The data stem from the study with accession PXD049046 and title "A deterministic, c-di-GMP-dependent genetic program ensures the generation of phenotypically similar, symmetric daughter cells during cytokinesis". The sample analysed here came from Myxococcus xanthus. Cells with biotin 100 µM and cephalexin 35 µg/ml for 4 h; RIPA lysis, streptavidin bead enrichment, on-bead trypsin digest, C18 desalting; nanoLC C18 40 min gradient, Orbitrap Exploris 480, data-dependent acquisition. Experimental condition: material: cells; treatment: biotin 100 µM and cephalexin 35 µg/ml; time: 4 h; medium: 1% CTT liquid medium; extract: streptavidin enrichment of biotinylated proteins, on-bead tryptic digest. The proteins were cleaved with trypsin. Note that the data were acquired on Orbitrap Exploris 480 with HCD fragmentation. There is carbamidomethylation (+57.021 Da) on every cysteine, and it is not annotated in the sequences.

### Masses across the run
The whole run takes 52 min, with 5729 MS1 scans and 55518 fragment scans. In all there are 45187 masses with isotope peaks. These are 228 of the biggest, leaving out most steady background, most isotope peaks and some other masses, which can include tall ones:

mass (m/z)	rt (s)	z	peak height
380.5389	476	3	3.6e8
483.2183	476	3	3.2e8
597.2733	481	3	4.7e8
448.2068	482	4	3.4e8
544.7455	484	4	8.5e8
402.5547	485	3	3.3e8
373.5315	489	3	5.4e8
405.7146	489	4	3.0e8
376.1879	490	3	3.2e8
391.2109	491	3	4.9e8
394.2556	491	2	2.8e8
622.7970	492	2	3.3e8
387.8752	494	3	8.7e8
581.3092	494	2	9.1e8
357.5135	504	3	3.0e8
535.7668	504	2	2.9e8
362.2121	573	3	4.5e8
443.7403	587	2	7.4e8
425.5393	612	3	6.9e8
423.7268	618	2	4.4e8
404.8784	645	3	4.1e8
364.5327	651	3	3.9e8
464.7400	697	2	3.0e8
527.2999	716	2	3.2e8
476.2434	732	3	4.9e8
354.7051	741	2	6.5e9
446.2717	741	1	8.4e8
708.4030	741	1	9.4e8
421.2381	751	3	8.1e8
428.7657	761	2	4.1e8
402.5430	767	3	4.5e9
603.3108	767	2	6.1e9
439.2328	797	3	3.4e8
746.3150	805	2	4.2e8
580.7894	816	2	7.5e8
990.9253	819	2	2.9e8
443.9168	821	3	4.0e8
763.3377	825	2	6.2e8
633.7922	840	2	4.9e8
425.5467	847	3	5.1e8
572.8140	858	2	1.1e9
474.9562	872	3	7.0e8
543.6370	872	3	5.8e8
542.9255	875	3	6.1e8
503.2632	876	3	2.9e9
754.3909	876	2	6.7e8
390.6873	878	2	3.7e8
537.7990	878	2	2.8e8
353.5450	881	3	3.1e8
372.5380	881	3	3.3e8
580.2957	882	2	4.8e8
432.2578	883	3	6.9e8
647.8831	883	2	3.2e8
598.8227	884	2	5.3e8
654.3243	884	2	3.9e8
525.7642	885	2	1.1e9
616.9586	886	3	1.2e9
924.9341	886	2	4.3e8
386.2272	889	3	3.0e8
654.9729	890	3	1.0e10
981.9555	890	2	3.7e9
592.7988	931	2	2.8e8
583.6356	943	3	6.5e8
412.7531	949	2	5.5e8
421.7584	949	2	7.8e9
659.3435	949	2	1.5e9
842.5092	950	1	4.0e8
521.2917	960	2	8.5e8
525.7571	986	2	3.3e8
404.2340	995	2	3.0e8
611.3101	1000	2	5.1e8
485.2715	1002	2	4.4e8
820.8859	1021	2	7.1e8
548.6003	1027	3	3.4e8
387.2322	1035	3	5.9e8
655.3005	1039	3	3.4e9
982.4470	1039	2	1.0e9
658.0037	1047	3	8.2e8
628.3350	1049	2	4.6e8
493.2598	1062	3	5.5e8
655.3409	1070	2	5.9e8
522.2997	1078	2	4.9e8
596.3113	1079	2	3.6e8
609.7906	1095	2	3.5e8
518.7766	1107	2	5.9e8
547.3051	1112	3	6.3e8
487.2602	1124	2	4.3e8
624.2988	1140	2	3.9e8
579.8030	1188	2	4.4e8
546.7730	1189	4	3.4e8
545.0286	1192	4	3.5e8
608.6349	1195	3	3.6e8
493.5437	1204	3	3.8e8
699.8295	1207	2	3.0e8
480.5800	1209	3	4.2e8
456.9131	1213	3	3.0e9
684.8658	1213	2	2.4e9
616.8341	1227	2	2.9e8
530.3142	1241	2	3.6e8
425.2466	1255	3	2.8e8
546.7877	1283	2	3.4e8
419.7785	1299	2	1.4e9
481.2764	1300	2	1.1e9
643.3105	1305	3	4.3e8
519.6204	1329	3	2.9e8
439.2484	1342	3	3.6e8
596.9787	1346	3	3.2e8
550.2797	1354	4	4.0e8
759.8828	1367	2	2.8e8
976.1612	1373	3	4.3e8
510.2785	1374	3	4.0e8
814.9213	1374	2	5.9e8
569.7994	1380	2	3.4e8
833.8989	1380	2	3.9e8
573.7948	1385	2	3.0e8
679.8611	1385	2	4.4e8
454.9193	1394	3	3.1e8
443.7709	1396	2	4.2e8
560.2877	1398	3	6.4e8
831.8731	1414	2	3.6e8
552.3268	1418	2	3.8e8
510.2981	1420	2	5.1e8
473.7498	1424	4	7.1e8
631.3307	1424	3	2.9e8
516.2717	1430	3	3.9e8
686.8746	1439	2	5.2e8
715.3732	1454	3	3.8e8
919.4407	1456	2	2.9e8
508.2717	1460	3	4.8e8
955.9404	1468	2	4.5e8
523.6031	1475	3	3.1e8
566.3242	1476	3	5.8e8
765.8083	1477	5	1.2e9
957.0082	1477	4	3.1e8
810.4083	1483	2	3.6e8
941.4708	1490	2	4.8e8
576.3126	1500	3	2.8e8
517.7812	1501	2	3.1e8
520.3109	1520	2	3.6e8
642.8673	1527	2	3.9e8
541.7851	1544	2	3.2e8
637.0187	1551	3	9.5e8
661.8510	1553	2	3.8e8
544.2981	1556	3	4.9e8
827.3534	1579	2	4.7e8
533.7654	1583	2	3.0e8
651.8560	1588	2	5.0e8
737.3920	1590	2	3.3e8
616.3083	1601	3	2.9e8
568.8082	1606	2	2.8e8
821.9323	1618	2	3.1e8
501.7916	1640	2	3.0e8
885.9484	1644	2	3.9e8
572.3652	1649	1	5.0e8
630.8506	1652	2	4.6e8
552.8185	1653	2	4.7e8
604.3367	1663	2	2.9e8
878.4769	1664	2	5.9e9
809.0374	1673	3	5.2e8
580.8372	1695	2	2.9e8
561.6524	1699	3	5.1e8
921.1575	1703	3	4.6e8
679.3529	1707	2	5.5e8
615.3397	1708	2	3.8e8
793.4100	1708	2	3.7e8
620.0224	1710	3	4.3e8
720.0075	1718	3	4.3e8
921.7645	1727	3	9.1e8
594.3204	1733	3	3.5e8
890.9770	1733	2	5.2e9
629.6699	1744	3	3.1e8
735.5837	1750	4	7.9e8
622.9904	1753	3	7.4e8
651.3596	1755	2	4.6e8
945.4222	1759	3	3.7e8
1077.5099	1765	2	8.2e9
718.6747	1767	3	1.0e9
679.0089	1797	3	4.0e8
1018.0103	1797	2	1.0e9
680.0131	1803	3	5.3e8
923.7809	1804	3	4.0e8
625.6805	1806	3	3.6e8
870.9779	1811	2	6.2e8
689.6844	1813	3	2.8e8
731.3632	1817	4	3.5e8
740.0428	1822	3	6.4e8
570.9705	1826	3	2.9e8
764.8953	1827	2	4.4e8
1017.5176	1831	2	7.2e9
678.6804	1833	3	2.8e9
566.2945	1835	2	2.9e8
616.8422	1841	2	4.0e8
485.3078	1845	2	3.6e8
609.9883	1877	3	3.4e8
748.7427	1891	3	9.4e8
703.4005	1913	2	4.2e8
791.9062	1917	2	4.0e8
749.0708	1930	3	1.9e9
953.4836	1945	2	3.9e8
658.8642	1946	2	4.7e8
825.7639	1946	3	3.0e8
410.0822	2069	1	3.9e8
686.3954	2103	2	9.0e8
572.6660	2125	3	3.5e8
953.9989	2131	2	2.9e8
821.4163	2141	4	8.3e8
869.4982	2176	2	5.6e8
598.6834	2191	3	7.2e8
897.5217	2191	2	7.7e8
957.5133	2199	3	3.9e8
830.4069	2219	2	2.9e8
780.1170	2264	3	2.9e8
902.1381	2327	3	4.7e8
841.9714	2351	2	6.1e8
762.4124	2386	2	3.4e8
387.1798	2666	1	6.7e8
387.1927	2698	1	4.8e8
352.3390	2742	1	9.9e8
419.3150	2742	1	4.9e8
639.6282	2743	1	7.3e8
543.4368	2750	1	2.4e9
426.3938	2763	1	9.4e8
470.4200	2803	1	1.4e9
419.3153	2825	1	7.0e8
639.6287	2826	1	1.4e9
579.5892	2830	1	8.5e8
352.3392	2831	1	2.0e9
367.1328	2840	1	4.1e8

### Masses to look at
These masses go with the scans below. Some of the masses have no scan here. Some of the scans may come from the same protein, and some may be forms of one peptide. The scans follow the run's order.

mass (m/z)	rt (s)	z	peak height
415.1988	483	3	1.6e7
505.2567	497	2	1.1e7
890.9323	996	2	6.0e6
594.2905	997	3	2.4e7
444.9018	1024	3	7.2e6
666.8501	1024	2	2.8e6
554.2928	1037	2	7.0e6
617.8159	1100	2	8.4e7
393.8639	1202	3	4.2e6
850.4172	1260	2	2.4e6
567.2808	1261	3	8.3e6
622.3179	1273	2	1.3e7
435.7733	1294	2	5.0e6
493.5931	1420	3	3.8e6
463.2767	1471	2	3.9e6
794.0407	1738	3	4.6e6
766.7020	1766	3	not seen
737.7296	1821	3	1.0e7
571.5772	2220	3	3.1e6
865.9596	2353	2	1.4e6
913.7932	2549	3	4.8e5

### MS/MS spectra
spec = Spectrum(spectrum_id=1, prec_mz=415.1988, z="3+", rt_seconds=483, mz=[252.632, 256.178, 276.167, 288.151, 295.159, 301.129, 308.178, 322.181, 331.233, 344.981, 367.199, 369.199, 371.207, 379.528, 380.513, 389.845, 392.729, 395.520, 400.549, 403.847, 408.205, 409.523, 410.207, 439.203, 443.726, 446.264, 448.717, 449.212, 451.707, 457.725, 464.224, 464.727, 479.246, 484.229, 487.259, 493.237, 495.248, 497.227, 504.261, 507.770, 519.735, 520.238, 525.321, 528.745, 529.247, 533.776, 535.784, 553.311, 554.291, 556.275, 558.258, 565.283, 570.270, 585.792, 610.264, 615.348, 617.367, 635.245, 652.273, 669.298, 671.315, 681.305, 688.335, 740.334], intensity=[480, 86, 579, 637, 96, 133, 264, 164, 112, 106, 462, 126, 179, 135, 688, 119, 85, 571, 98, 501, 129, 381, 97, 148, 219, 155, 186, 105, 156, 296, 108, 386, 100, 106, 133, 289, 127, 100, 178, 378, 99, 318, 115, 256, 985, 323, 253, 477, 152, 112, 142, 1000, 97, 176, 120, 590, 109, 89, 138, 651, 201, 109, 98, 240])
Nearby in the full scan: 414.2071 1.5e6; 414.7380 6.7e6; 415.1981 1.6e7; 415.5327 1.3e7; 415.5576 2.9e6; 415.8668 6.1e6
Leading candidate: NARPDDAHYGK 99%
Explained peaks: y4++ = 252.632; y5++ = 288.151; y3 = 367.199; parent-NH3+++ = 409.523; b8++ = 439.203; y8++ = 451.707; y4 = 504.261; y10-H2O++ = 556.275; y10++ = 565.283; b6-NH3 = 652.273; b6 = 669.298; b7 = 740.334

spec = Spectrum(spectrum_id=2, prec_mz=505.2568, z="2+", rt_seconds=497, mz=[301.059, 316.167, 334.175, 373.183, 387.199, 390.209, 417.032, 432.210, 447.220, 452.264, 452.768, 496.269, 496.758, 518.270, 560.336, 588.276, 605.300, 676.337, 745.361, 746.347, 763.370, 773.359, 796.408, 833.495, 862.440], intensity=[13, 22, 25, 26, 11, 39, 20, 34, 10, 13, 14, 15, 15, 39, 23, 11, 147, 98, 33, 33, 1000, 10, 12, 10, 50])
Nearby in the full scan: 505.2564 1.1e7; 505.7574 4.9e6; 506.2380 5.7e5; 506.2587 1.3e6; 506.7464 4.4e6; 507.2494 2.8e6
Leading candidate: FVSASQSQR 99%
Explained peaks: b3-H2O = 316.167; b3 = 334.175; y3-NH3 = 373.183; b4-H2O = 387.199; y3 = 390.209; y4 = 518.270; y5-NH3 = 588.276; y5 = 605.300; y6 = 676.337; y7-H2O = 745.361; y7-NH3 = 746.347; y7 = 763.370; y8 = 862.440

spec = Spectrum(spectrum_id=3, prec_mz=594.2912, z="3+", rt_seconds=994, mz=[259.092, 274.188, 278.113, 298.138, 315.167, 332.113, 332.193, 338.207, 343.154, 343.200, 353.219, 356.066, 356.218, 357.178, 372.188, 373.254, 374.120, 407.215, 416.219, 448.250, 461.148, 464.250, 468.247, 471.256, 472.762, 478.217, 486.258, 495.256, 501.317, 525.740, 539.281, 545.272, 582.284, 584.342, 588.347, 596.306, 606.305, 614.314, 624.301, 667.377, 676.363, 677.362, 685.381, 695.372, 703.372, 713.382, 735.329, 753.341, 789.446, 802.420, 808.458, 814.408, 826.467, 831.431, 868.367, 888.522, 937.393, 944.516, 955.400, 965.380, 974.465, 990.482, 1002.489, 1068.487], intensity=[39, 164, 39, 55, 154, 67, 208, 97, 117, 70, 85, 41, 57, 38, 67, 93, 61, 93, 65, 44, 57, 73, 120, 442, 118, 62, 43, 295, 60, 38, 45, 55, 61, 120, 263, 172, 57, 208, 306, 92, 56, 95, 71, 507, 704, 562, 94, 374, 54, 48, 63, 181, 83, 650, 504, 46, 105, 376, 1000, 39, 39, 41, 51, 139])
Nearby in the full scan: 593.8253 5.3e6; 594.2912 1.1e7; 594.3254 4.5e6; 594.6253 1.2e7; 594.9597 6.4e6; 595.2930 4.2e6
Leading candidate: ELKDAGVLSDEEYNAK 99%
Explained peaks: int EE = 259.092; int YN = 278.113; y3-NH3 = 315.167; y3 = 332.193; b3-H2O = 353.219; int KDAG = 372.188; int DEE = 374.120; b9-H2O++ = 448.250; int SDEE = 461.148; b4-H2O = 468.247; b4 = 486.258; y4 = 495.256; y9-H2O++ = 525.740; b5-H2O = 539.281; b6-H2O = 596.306; b6 = 614.314; y5 = 624.301; b7-H2O = 695.372; b7 = 713.382; y6-H2O = 735.329; y6 = 753.341; b8-H2O = 808.458; b8 = 826.467; y7 = 868.367; y8-H2O = 937.393; y8 = 955.400; y9 = 1068.487
Likely co-fragmented peptide: ELLQDSQVVR [z=2] - y2 = 274.188; b3 = 356.218; y3 = 373.254; y4 = 501.317; y5 = 588.347; y6 = 703.372; y7 = 831.431; y8 = 944.516

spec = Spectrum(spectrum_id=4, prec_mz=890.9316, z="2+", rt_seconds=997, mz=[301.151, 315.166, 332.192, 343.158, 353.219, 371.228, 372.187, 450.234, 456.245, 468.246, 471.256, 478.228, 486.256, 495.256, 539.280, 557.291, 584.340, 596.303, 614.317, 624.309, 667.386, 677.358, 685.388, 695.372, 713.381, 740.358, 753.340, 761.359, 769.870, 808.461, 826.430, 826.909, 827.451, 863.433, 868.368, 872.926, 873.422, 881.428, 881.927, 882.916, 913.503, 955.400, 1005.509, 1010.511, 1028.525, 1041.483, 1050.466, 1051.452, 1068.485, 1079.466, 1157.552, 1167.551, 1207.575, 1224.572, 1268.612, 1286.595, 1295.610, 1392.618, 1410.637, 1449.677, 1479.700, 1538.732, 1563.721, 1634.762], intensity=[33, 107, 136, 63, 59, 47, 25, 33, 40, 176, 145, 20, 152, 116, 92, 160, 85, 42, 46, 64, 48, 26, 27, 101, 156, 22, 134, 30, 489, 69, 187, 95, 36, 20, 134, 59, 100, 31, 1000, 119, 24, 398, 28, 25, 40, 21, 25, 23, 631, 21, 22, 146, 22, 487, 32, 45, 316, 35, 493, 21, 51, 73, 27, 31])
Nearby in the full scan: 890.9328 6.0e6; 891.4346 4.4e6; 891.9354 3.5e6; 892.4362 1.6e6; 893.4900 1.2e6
Same neutral mass as scan 3, at another charge and at about the same time. Shared peaks include that scan's b6, b7, y3, y4, y6, y7, y8 and y9.
Leading candidate: ELKDAGVLSDEEYNAK 99%
Explained peaks: y3-NH3 = 315.166; y3 = 332.192; int DAGV = 343.158; b3-H2O = 353.219; b3 = 371.228; int KDAG = 372.187; b4-H2O = 468.246; y4-NH3 = 478.228; b4 = 486.256; y4 = 495.256; b5-H2O = 539.280; b5 = 557.291; b6-H2O = 596.303; b6 = 614.317; a7 = 685.388; b7-H2O = 695.372; b7 = 713.381; y6 = 753.340; y14-NH3++ = 761.359; y14++ = 769.870; b8-H2O = 808.461; y7 = 868.368; parent-H2O++ = 881.927; b9 = 913.503; y8 = 955.400; b10-H2O = 1010.511; b10 = 1028.525; y9-H2O = 1050.466; y9-NH3 = 1051.452; y9 = 1068.485; y10 = 1167.551; y11 = 1224.572; b12-H2O = 1268.612; y12 = 1295.610; y13-H2O = 1392.618; y13 = 1410.637; b13 = 1449.677; y14 = 1538.732; b14 = 1563.721; b15 = 1634.762

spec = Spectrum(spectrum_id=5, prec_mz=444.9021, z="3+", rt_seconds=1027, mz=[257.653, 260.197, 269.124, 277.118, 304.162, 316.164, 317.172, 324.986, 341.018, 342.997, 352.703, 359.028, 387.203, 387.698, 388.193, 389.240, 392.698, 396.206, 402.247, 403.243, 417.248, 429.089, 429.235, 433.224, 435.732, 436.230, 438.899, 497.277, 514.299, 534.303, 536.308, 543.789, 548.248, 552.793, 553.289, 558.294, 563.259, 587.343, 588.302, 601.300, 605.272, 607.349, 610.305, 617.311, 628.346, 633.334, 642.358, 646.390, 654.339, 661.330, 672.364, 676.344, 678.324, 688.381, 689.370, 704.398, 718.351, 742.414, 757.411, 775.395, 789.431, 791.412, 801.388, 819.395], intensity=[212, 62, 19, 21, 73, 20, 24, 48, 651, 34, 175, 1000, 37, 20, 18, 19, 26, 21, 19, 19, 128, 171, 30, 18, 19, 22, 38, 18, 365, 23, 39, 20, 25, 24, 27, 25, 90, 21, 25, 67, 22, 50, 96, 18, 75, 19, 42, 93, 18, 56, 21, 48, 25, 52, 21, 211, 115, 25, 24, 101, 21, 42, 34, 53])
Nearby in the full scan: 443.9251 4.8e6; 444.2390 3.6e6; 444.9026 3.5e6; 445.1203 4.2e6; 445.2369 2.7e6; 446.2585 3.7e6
Leading candidate: IDRFEGTPLER 99%
Explained peaks: y4++ = 257.653; y2 = 304.162; y7-NH3++ = 392.698; y3 = 417.248; parent-H2O+++ = 438.899; y4-NH3 = 497.277; y4 = 514.299; y9-H2O++ = 543.789; int DRFE = 548.248; y9++ = 552.793; y10-H2O++ = 601.300; y10++ = 610.305; a5 = 633.334; b5 = 661.330; y6 = 672.364; b6 = 718.351; b7-H2O = 801.388; b7 = 819.395

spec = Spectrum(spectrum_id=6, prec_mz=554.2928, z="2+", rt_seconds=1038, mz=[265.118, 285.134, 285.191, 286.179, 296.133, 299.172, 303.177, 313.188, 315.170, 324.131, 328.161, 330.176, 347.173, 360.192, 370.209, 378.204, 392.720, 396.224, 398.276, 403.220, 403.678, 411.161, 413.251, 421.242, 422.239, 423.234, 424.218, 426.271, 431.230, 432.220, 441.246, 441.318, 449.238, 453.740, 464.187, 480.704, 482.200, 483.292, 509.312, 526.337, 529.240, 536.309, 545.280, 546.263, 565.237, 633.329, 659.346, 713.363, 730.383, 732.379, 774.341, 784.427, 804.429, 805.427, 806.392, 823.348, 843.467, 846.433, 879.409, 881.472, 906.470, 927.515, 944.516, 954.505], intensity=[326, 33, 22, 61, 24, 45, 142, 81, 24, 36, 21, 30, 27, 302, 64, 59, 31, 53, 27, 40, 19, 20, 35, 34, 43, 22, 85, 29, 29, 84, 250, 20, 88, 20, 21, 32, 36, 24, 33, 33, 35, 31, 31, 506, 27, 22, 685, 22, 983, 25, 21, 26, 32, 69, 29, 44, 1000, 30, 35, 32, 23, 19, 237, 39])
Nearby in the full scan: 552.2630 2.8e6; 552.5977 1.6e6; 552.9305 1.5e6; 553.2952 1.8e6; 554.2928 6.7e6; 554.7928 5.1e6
Leading candidate: YTLAINEGAR 99%
Explained peaks: b2 = 265.118; int AIN = 299.172; y3 = 303.177; y6++ = 330.176; b3-H2O = 360.192; b3 = 378.204; a4 = 421.242; y8++ = 422.239; b4-H2O = 431.230; y4 = 432.220; b4 = 449.238; y5-NH3 = 529.240; y5 = 546.263; y6 = 659.346; y7-NH3 = 713.363; y7 = 730.383; y8 = 843.467; y9 = 944.516

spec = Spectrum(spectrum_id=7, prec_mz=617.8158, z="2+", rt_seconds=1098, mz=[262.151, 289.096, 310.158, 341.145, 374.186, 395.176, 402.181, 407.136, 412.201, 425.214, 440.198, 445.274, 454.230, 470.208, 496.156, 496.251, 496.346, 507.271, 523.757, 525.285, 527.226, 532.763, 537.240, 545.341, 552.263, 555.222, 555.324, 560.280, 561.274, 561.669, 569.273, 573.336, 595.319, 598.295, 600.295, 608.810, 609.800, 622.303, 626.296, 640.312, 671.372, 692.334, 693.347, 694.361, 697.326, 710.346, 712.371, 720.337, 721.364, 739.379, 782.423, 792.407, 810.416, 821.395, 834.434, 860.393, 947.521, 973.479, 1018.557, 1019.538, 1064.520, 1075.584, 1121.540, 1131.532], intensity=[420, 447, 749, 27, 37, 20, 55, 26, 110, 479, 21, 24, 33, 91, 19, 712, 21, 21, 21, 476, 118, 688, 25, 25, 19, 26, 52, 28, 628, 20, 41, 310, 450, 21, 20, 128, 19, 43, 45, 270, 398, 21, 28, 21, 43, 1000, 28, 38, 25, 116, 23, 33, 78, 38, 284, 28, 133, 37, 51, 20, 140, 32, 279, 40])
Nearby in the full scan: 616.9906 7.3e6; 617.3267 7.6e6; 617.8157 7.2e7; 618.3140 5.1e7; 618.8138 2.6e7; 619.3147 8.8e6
Leading candidate: LGK[+226.0776]DVAYSR 90%
Explained peaks: y2 = 262.151; int GK[+226.0776] = 412.201; y3 = 425.214; int K[+226.0776]D = 470.208; y4 = 496.251; b3-H2O = 507.271; y7-H2O++ = 523.757; b3 = 525.285; int GK[+226.0776]D = 527.226; y7++ = 532.763; y8-H2O++ = 552.263; y8++ = 561.274; int K[+226.0776]DV = 569.273; y5 = 595.319; parent-H2O++ = 608.810; b4-H2O = 622.303; int GK[+226.0776]DV = 626.296; b4 = 640.312; y6-H2O = 692.334; y6 = 710.346; b5-H2O = 721.364; b5 = 739.379; a6 = 782.423; b6-H2O = 792.407; b6 = 810.416; b7 = 973.479; y7 = 1064.520; y8 = 1121.540

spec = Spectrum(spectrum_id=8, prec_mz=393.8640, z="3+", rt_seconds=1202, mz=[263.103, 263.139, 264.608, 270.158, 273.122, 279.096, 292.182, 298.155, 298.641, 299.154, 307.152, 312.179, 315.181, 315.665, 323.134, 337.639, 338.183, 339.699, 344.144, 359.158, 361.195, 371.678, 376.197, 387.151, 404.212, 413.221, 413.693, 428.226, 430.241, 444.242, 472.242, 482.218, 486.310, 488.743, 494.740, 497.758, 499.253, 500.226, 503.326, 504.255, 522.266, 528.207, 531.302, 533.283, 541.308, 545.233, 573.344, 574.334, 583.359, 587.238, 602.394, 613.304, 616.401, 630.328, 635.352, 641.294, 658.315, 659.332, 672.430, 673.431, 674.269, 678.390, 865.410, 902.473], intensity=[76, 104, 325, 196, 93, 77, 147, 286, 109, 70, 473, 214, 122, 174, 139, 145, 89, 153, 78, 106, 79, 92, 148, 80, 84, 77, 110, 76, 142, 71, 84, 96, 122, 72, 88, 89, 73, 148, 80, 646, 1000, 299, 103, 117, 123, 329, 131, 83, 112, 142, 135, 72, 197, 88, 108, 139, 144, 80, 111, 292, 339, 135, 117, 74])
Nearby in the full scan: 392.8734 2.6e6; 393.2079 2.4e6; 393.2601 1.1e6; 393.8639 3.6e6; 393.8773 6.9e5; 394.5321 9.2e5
Leading candidate: WKDDLEFAR 90%
Explained peaks: b4-NH3++ = 264.608; b4++ = 273.122; b2-NH3 = 298.155; b2 = 315.181; int DDL = 344.144; int KDD = 359.158; y3-NH3 = 376.197; int KDDL = 472.242; y8-NH3++ = 488.743; y4-H2O = 504.255; y4 = 522.266; b4-NH3 = 528.207; b4 = 545.233; a5 = 630.328; y5 = 635.352; b5-NH3 = 641.294; b5 = 658.315; y7 = 865.410

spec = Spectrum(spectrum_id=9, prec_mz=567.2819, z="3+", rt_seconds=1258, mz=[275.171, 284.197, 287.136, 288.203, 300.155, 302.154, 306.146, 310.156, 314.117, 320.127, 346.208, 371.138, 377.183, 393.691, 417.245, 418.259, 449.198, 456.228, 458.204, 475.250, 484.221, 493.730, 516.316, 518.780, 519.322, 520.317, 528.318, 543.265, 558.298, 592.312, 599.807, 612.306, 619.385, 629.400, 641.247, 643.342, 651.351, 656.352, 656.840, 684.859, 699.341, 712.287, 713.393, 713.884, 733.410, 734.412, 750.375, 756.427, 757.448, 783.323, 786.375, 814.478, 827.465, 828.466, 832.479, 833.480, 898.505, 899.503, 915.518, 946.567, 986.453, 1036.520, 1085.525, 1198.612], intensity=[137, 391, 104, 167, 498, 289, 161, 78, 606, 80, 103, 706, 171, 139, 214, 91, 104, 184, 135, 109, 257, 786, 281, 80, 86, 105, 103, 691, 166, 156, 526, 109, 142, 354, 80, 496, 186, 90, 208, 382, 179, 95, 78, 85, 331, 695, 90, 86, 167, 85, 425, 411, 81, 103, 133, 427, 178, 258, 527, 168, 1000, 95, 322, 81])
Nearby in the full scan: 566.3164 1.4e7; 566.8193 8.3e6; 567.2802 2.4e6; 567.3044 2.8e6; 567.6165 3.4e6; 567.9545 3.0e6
Leading candidate: EAMGLLVAESSHEAAGK 99%
Explained peaks: y3 = 275.171; int GLL = 284.197; int VAE = 300.155; int MGL = 302.154; b3-H2O = 314.117; y4 = 346.208; b4-H2O = 371.138; y8++ = 393.691; y5 = 475.250; b5-H2O = 484.221; y10++ = 493.730; y11++ = 543.265; y12++ = 599.807; y6 = 612.306; y13++ = 656.352; y14++ = 684.859; y7 = 699.341; y15++ = 750.375; y8 = 786.375; y10 = 986.453; y11 = 1085.525; y12 = 1198.612

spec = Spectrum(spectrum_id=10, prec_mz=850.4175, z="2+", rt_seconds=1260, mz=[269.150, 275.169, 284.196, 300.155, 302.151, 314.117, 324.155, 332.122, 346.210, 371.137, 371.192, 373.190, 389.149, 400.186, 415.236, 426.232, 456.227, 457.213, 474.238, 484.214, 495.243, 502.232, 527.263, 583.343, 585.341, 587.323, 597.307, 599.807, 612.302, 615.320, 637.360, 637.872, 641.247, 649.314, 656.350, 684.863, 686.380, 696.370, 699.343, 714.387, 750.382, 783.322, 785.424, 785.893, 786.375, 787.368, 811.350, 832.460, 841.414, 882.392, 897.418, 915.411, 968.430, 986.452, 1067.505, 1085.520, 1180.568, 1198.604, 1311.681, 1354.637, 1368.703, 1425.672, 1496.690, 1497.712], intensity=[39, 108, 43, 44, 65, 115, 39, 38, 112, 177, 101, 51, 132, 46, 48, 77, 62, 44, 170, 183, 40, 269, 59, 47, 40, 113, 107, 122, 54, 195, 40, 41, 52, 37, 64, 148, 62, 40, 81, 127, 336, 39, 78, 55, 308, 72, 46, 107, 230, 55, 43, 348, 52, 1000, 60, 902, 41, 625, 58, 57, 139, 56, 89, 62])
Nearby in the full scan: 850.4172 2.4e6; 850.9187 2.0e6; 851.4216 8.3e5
Same neutral mass as scan 9, at another charge and at about the same time. Recurring here: that scan's y8, y10, y11, y12, y12++, y13++, y14++ and y15++.
Leading candidate: EAMGLLVAESSHEAAGK 99%
Explained peaks: y3 = 275.169; int GLL = 284.196; int VAE = 300.155; int MGL = 302.151; b3-H2O = 314.117; b3 = 332.122; y4 = 346.210; b4-H2O = 371.137; int AMGL = 373.190; b4 = 389.149; int MGLL = 415.236; a5 = 474.238; b5-H2O = 484.214; b5 = 502.232; a6 = 587.323; b6-H2O = 597.307; y12++ = 599.807; y6 = 612.302; b6 = 615.320; y13++ = 656.350; y14++ = 684.863; b7-H2O = 696.370; y7 = 699.343; b7 = 714.387; y15++ = 750.382; b8 = 785.424; y16++ = 785.893; y8 = 786.375; parent-H2O++ = 841.414; y9-H2O = 897.418; y9 = 915.411; y10-H2O = 968.430; y10 = 986.452; y11-H2O = 1067.505; y11 = 1085.520; y12 = 1198.604; y13 = 1311.681; b13 = 1354.637; y14 = 1368.703; b14 = 1425.672; b15 = 1496.690

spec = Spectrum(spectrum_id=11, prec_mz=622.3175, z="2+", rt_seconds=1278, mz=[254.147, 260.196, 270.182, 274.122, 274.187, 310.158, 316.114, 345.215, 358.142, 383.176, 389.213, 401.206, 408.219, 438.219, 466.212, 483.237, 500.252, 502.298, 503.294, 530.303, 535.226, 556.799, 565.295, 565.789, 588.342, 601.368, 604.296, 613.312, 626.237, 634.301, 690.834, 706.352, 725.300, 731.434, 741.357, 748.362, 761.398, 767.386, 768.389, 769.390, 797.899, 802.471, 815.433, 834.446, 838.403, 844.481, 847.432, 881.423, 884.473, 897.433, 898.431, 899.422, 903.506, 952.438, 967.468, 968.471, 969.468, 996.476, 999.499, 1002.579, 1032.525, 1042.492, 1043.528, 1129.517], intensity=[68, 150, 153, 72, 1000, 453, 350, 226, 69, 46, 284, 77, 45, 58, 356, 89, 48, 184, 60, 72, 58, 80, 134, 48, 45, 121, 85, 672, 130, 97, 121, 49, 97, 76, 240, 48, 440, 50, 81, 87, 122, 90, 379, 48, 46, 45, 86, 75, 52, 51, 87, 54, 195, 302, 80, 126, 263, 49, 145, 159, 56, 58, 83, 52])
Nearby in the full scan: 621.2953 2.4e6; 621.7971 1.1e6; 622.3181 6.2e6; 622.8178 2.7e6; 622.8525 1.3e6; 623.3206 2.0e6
Leading candidate: AEDIPEMIPTK 95%
Explained peaks: b3 = 316.114; y3 = 345.215; int PEM = 358.142; y7++ = 408.219; parent-H2O++ = 613.312; y7 = 815.433; b8-H2O = 881.423; b8 = 899.422; a9 = 968.471; b9 = 996.476; y9 = 1043.528

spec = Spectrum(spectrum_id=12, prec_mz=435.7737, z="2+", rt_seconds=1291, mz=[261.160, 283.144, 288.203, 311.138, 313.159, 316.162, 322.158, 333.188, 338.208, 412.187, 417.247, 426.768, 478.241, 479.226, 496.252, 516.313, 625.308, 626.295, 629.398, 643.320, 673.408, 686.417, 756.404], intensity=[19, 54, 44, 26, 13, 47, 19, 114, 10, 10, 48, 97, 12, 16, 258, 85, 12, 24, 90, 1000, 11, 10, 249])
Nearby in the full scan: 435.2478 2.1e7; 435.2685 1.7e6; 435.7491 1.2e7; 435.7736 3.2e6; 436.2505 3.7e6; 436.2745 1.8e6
Leading candidate: QLIVELR 90%; or LAGLEVLR 10%
More than one sequence is compatible with the scan.
Explained peaks under the best match: y2 = 288.203; b3-NH3 = 338.208; y3 = 417.247; parent-H2O++ = 426.768; y4 = 516.313; y5 = 629.398
Likely co-fragmented peptide: ILFYTGR [z=2] - y3 = 333.188; y4 = 496.252; y5 = 643.320; y6 = 756.404

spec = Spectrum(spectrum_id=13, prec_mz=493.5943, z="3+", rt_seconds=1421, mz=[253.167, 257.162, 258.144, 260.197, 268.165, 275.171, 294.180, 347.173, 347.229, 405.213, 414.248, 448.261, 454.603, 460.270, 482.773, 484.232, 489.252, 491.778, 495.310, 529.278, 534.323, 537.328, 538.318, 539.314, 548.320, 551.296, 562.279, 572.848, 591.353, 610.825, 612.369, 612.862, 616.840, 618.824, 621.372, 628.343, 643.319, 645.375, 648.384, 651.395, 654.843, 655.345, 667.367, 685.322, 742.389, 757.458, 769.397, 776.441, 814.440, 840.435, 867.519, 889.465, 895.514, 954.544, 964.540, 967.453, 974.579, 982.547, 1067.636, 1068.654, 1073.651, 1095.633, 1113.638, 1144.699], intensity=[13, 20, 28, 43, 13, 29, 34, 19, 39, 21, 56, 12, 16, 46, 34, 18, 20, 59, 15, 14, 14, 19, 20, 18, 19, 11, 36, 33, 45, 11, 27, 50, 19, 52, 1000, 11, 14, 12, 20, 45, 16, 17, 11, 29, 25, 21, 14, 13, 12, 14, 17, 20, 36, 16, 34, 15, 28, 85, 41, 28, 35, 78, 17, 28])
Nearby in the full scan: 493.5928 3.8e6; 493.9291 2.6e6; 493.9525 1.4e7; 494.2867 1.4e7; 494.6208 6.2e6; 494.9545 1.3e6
Leading candidate: ELLRPGQFDEFK 90%
Explained peaks: y2 = 294.180; y3-H2O = 405.213; y8++ = 484.232; y9++ = 562.279; y10++ = 618.824; b6-H2O = 648.384; y5 = 685.322; b7-H2O = 776.441; y8 = 967.453
Likely co-fragmented peptide: THPAVNRLPFSLK [z=3] - y2 = 260.197; y3 = 347.229; y5 = 591.353; y8 = 974.579; y9 = 1073.651

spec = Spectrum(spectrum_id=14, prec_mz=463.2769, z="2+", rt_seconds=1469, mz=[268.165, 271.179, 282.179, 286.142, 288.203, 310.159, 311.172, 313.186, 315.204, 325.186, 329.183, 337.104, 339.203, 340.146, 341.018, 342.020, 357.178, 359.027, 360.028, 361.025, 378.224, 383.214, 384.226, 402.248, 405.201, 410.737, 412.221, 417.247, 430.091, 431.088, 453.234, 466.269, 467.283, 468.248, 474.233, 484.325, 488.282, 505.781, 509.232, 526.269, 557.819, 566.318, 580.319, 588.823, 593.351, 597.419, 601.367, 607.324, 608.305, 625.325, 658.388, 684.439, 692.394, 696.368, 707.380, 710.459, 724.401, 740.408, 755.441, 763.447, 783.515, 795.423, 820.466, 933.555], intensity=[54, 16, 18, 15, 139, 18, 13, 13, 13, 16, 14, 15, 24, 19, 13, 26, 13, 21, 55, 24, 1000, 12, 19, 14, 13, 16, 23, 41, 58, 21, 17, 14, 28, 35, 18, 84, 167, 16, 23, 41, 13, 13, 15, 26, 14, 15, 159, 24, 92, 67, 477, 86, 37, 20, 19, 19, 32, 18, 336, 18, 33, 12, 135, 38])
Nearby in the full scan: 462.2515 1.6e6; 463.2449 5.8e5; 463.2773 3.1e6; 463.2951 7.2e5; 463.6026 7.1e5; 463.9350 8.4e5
Leading candidate: GIPGLAELR 99%
Explained peaks: b3 = 268.165; y2-NH3 = 271.179; y2 = 288.203; b4 = 325.186; int PGLA = 339.203; y7++ = 378.224; y3 = 417.247; int PGLAE = 468.248; y4 = 488.282; y5 = 601.367; y6 = 658.388; y7 = 755.441

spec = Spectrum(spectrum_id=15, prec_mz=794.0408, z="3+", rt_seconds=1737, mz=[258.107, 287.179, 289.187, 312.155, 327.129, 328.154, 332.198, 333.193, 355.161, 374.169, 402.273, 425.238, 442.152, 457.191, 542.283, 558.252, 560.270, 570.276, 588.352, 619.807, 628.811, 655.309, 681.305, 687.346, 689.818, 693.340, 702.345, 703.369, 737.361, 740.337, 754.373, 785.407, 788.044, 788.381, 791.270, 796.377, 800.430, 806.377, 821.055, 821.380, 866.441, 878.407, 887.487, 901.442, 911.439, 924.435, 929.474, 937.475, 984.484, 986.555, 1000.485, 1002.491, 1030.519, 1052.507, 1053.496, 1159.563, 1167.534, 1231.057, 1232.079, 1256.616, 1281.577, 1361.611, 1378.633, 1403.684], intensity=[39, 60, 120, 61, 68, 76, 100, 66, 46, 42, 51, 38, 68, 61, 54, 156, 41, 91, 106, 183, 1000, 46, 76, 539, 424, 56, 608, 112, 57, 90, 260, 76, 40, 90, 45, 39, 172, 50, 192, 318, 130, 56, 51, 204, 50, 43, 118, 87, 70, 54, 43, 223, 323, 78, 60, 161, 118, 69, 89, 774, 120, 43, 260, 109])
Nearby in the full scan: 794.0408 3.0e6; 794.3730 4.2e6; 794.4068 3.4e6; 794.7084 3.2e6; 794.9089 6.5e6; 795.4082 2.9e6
Leading candidate: DAQKDPVFTPNDDAYDWLAAK 99%
Explained peaks: y3 = 289.187; int DPV = 312.155; int PND = 327.129; b6++ = 328.154; y4 = 402.273; b5 = 558.252; y5 = 588.352; b6 = 655.309; y12-NH3++ = 681.305; y12++ = 689.818; y13++ = 740.337; b7 = 754.373; parent-H2O+++ = 788.044; y7 = 866.441; b8 = 901.442; y8 = 937.475; b9-H2O = 984.484; b9 = 1002.491; y9 = 1052.507; y10 = 1167.534; y11 = 1281.577; y12-NH3 = 1361.611; y12 = 1378.633
Likely co-fragmented peptide: AIFPETELPEQWK [z=2] - b3 = 332.198; y2 = 333.193; y5 = 687.346; b7 = 788.381; y6 = 800.430; y7 = 929.474; y8 = 1030.519; y9 = 1159.563; y10 = 1256.616; y11 = 1403.684

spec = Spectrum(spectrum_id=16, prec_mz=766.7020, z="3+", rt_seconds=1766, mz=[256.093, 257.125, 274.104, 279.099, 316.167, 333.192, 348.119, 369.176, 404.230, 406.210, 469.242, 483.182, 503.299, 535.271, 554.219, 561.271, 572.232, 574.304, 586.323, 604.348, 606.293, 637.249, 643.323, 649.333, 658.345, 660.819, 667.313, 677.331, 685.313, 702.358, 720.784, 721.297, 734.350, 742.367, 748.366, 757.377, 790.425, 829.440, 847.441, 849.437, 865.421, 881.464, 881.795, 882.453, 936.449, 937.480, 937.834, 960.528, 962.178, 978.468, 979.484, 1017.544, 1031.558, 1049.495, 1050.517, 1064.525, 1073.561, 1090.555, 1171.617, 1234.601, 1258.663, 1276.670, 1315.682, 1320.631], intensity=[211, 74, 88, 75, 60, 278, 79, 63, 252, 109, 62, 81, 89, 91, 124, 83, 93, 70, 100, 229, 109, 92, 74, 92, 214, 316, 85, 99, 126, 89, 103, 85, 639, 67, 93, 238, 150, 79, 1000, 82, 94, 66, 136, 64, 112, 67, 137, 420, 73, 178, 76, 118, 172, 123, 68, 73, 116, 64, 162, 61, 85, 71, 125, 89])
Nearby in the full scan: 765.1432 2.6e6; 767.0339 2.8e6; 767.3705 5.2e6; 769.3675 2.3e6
Leading candidate: LAGGFQQYAQGQAMLGAAEGMAK 99%
Explained peaks: int AQG = 257.125; int AML = 316.167; y4 = 406.210; b6 = 574.304; y6 = 606.293; y7 = 677.331; b7 = 702.358; y8 = 734.350; y9 = 847.441; b8 = 865.421; b9 = 936.449; y10 = 978.468; y11 = 1049.495; b10 = 1064.525; y13 = 1234.601; b13 = 1320.631

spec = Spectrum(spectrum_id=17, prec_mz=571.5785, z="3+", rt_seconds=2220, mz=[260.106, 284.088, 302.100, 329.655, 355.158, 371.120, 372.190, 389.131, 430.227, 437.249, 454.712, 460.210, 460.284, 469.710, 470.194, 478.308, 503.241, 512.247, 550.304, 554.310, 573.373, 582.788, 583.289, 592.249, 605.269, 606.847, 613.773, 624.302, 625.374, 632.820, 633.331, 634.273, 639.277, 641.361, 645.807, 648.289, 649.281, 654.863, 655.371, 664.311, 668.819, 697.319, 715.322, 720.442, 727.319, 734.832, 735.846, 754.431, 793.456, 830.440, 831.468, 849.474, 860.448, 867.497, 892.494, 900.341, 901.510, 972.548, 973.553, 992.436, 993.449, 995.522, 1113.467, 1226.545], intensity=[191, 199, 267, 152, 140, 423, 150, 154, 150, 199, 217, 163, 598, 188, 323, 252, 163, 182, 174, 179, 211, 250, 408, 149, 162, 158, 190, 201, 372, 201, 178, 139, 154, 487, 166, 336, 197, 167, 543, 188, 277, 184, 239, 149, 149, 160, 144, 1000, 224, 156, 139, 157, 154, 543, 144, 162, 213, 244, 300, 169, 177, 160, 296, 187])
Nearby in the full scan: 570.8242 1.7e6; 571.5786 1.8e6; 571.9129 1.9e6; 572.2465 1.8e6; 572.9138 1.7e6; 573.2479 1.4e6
Leading candidate: not identified

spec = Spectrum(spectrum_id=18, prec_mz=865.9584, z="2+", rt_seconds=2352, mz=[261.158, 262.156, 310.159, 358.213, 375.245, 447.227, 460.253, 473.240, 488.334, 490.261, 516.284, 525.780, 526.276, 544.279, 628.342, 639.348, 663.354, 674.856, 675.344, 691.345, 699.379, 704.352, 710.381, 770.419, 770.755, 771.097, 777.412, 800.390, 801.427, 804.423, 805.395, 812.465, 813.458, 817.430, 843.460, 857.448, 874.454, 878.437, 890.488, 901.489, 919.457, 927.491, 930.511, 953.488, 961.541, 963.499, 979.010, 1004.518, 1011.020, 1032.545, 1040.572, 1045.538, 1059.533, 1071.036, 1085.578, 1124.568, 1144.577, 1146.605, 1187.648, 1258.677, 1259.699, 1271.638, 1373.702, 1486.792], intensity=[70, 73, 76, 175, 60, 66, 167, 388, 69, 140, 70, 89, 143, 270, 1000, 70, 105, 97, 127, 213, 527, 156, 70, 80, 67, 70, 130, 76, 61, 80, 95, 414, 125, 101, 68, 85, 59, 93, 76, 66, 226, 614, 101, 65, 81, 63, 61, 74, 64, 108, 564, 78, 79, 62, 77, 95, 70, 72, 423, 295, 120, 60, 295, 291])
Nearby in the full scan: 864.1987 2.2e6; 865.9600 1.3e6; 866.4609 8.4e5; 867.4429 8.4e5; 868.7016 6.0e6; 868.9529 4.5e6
Leading candidate: PFLDAFLDLAPAPTSR 90%
Explained peaks: int FL = 261.158; b3 = 358.213; int FLDA = 447.227; y4 = 460.253; b4 = 473.240; a5 = 516.284; b5 = 544.279; y6 = 628.342; a6 = 663.354; b6 = 691.345; y7 = 699.379; b7 = 804.423; y8 = 812.465; y15++ = 817.430; parent-NH3++ = 857.448; b8 = 919.457; y9 = 927.491; b9 = 1032.545; y10 = 1040.572; b10-H2O = 1085.578; y11 = 1187.648; y12 = 1258.677; y13 = 1373.702; y14 = 1486.792

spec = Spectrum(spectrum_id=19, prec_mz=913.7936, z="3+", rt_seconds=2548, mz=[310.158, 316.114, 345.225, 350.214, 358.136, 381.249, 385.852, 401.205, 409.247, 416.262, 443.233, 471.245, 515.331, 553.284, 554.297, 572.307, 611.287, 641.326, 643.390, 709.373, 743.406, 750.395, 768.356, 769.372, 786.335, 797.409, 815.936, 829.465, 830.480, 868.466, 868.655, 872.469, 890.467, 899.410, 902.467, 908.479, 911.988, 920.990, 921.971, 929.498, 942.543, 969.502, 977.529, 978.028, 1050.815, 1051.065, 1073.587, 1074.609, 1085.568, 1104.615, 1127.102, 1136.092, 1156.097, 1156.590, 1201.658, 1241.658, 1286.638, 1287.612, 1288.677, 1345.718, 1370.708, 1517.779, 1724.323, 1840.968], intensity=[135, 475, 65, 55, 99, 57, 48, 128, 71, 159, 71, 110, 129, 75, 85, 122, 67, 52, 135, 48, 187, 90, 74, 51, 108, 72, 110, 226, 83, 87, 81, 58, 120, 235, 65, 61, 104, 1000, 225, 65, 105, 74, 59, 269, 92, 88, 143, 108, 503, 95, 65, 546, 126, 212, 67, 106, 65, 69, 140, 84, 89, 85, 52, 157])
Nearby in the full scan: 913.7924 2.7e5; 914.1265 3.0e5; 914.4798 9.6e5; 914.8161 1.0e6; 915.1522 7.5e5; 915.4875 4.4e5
Against scan 11, this peptide measures about 1495.74 Da heavier. Recurring here: that scan's b3 and b8. Moved by the same mass, divided by the ion's charge: scan 11's y3 to 1840.968 (y14 here), y7++ to 1156.097 (y18++ here).
Leading candidate: AEDIPEMIPTK[+226.0776]SQMLWQVAIGR 75%
Explained peaks: b3 = 316.114; y3 = 345.225; y4 = 416.262; int MIPT = 443.233; y5 = 515.331; int PTK[+226.0776] = 553.284; y6 = 643.390; b7 = 786.335; y7 = 829.465; y13++ = 872.469; b8 = 899.410; y14-H2O++ = 911.988; y14++ = 920.990; y8 = 942.543; y15++ = 977.529; y9 = 1073.587; y18++ = 1156.097; y18++ M+1 = 1156.590; y10 = 1201.658; y11 = 1288.677; y14 = 1840.968

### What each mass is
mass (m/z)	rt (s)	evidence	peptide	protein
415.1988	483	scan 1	NARPDDAHYGK	mutT
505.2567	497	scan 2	FVSASQSQR	Uncharacterized protein (Q1DE44)
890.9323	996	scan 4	ELKDAGVLSDEEYNAK	SPFH domain-containing protein (A0A4Y6CEV3)
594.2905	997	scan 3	ELKDAGVLSDEEYNAK	SPFH domain-containing protein (A0A4Y6CEV3)
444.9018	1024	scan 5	IDRFEGTPLER	mutT
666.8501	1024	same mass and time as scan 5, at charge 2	IDRFEGTPLER	mutT
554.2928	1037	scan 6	YTLAINEGAR	Lipoxygenase family protein (Q1DBH9)
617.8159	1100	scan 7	LGK[+226.0776]DVAYSR	SPFH domain-containing protein (A0A4Y6CEV3)
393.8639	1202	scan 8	WKDDLEFAR	Lipoxygenase family protein (Q1DBH9)
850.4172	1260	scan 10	EAMGLLVAESSHEAAGK	Uncharacterized protein (Q1DE44)
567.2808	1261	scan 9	EAMGLLVAESSHEAAGK	Uncharacterized protein (Q1DE44)
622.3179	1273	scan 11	AEDIPEMIPTK	Lipoxygenase family protein (Q1DBH9)
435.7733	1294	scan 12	QLIVELR	Uncharacterized protein (Q1DE44)
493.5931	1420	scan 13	ELLRPGQFDEFK	Non-haem dioxygenase N-terminal domain-containing protein (Q1CW03)
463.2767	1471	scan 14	GIPGLAELR	Non-haem dioxygenase N-terminal domain-containing protein (Q1CW03)
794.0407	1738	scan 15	DAQKDPVFTPNDDAYDWLAAK	Lipoxygenase family protein (Q1DBH9)
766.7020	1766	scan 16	LAGGFQQYAQGQAMLGAAEGMAK	SPFH domain-containing protein (A0A4Y6CEV3)
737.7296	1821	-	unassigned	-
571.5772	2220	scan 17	unassigned	-
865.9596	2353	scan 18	PFLDAFLDLAPAPTSR	-
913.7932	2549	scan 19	AEDIPEMIPTK[+226.0776]SQMLWQVAIGR (uncertain)	Lipoxygenase family protein (Q1DBH9), if the peptide is right

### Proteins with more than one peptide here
- Scans 1 and 5: 2 peptides of Mutator mutT protein (mutT, Q1D5H7). These scans cover residues 27-37 and 95-105 of its 162 residues.
- Scans 2, 9, 10 and 12: 3 peptides of Uncharacterized protein (MXAN_0816, Q1DE44). These scans cover residues 595-601, 629-645 and 653-661 of its 796 residues.
- Scans 3, 4, 7 and 16: 3 peptides of SPFH domain-containing protein (HNV28_27970, A0A4Y6CEV3). These scans cover residues 234-265 and 326-341 of its 349 residues.
- Scans 6, 8, 11 and 15: 4 peptides of Lipoxygenase family protein (MXAN_1744, Q1DBH9). These scans cover residues 222-230, 330-350, 401-410 and 583-593 of its 675 residues. Scan 19 may belong here too.
- Scans 13 and 14: 2 peptides of Non-haem dioxygenase N-terminal domain-containing protein (MXAN_7307, Q1CW03). These scans cover residues 142-150 and 187-198 of its 459 residues.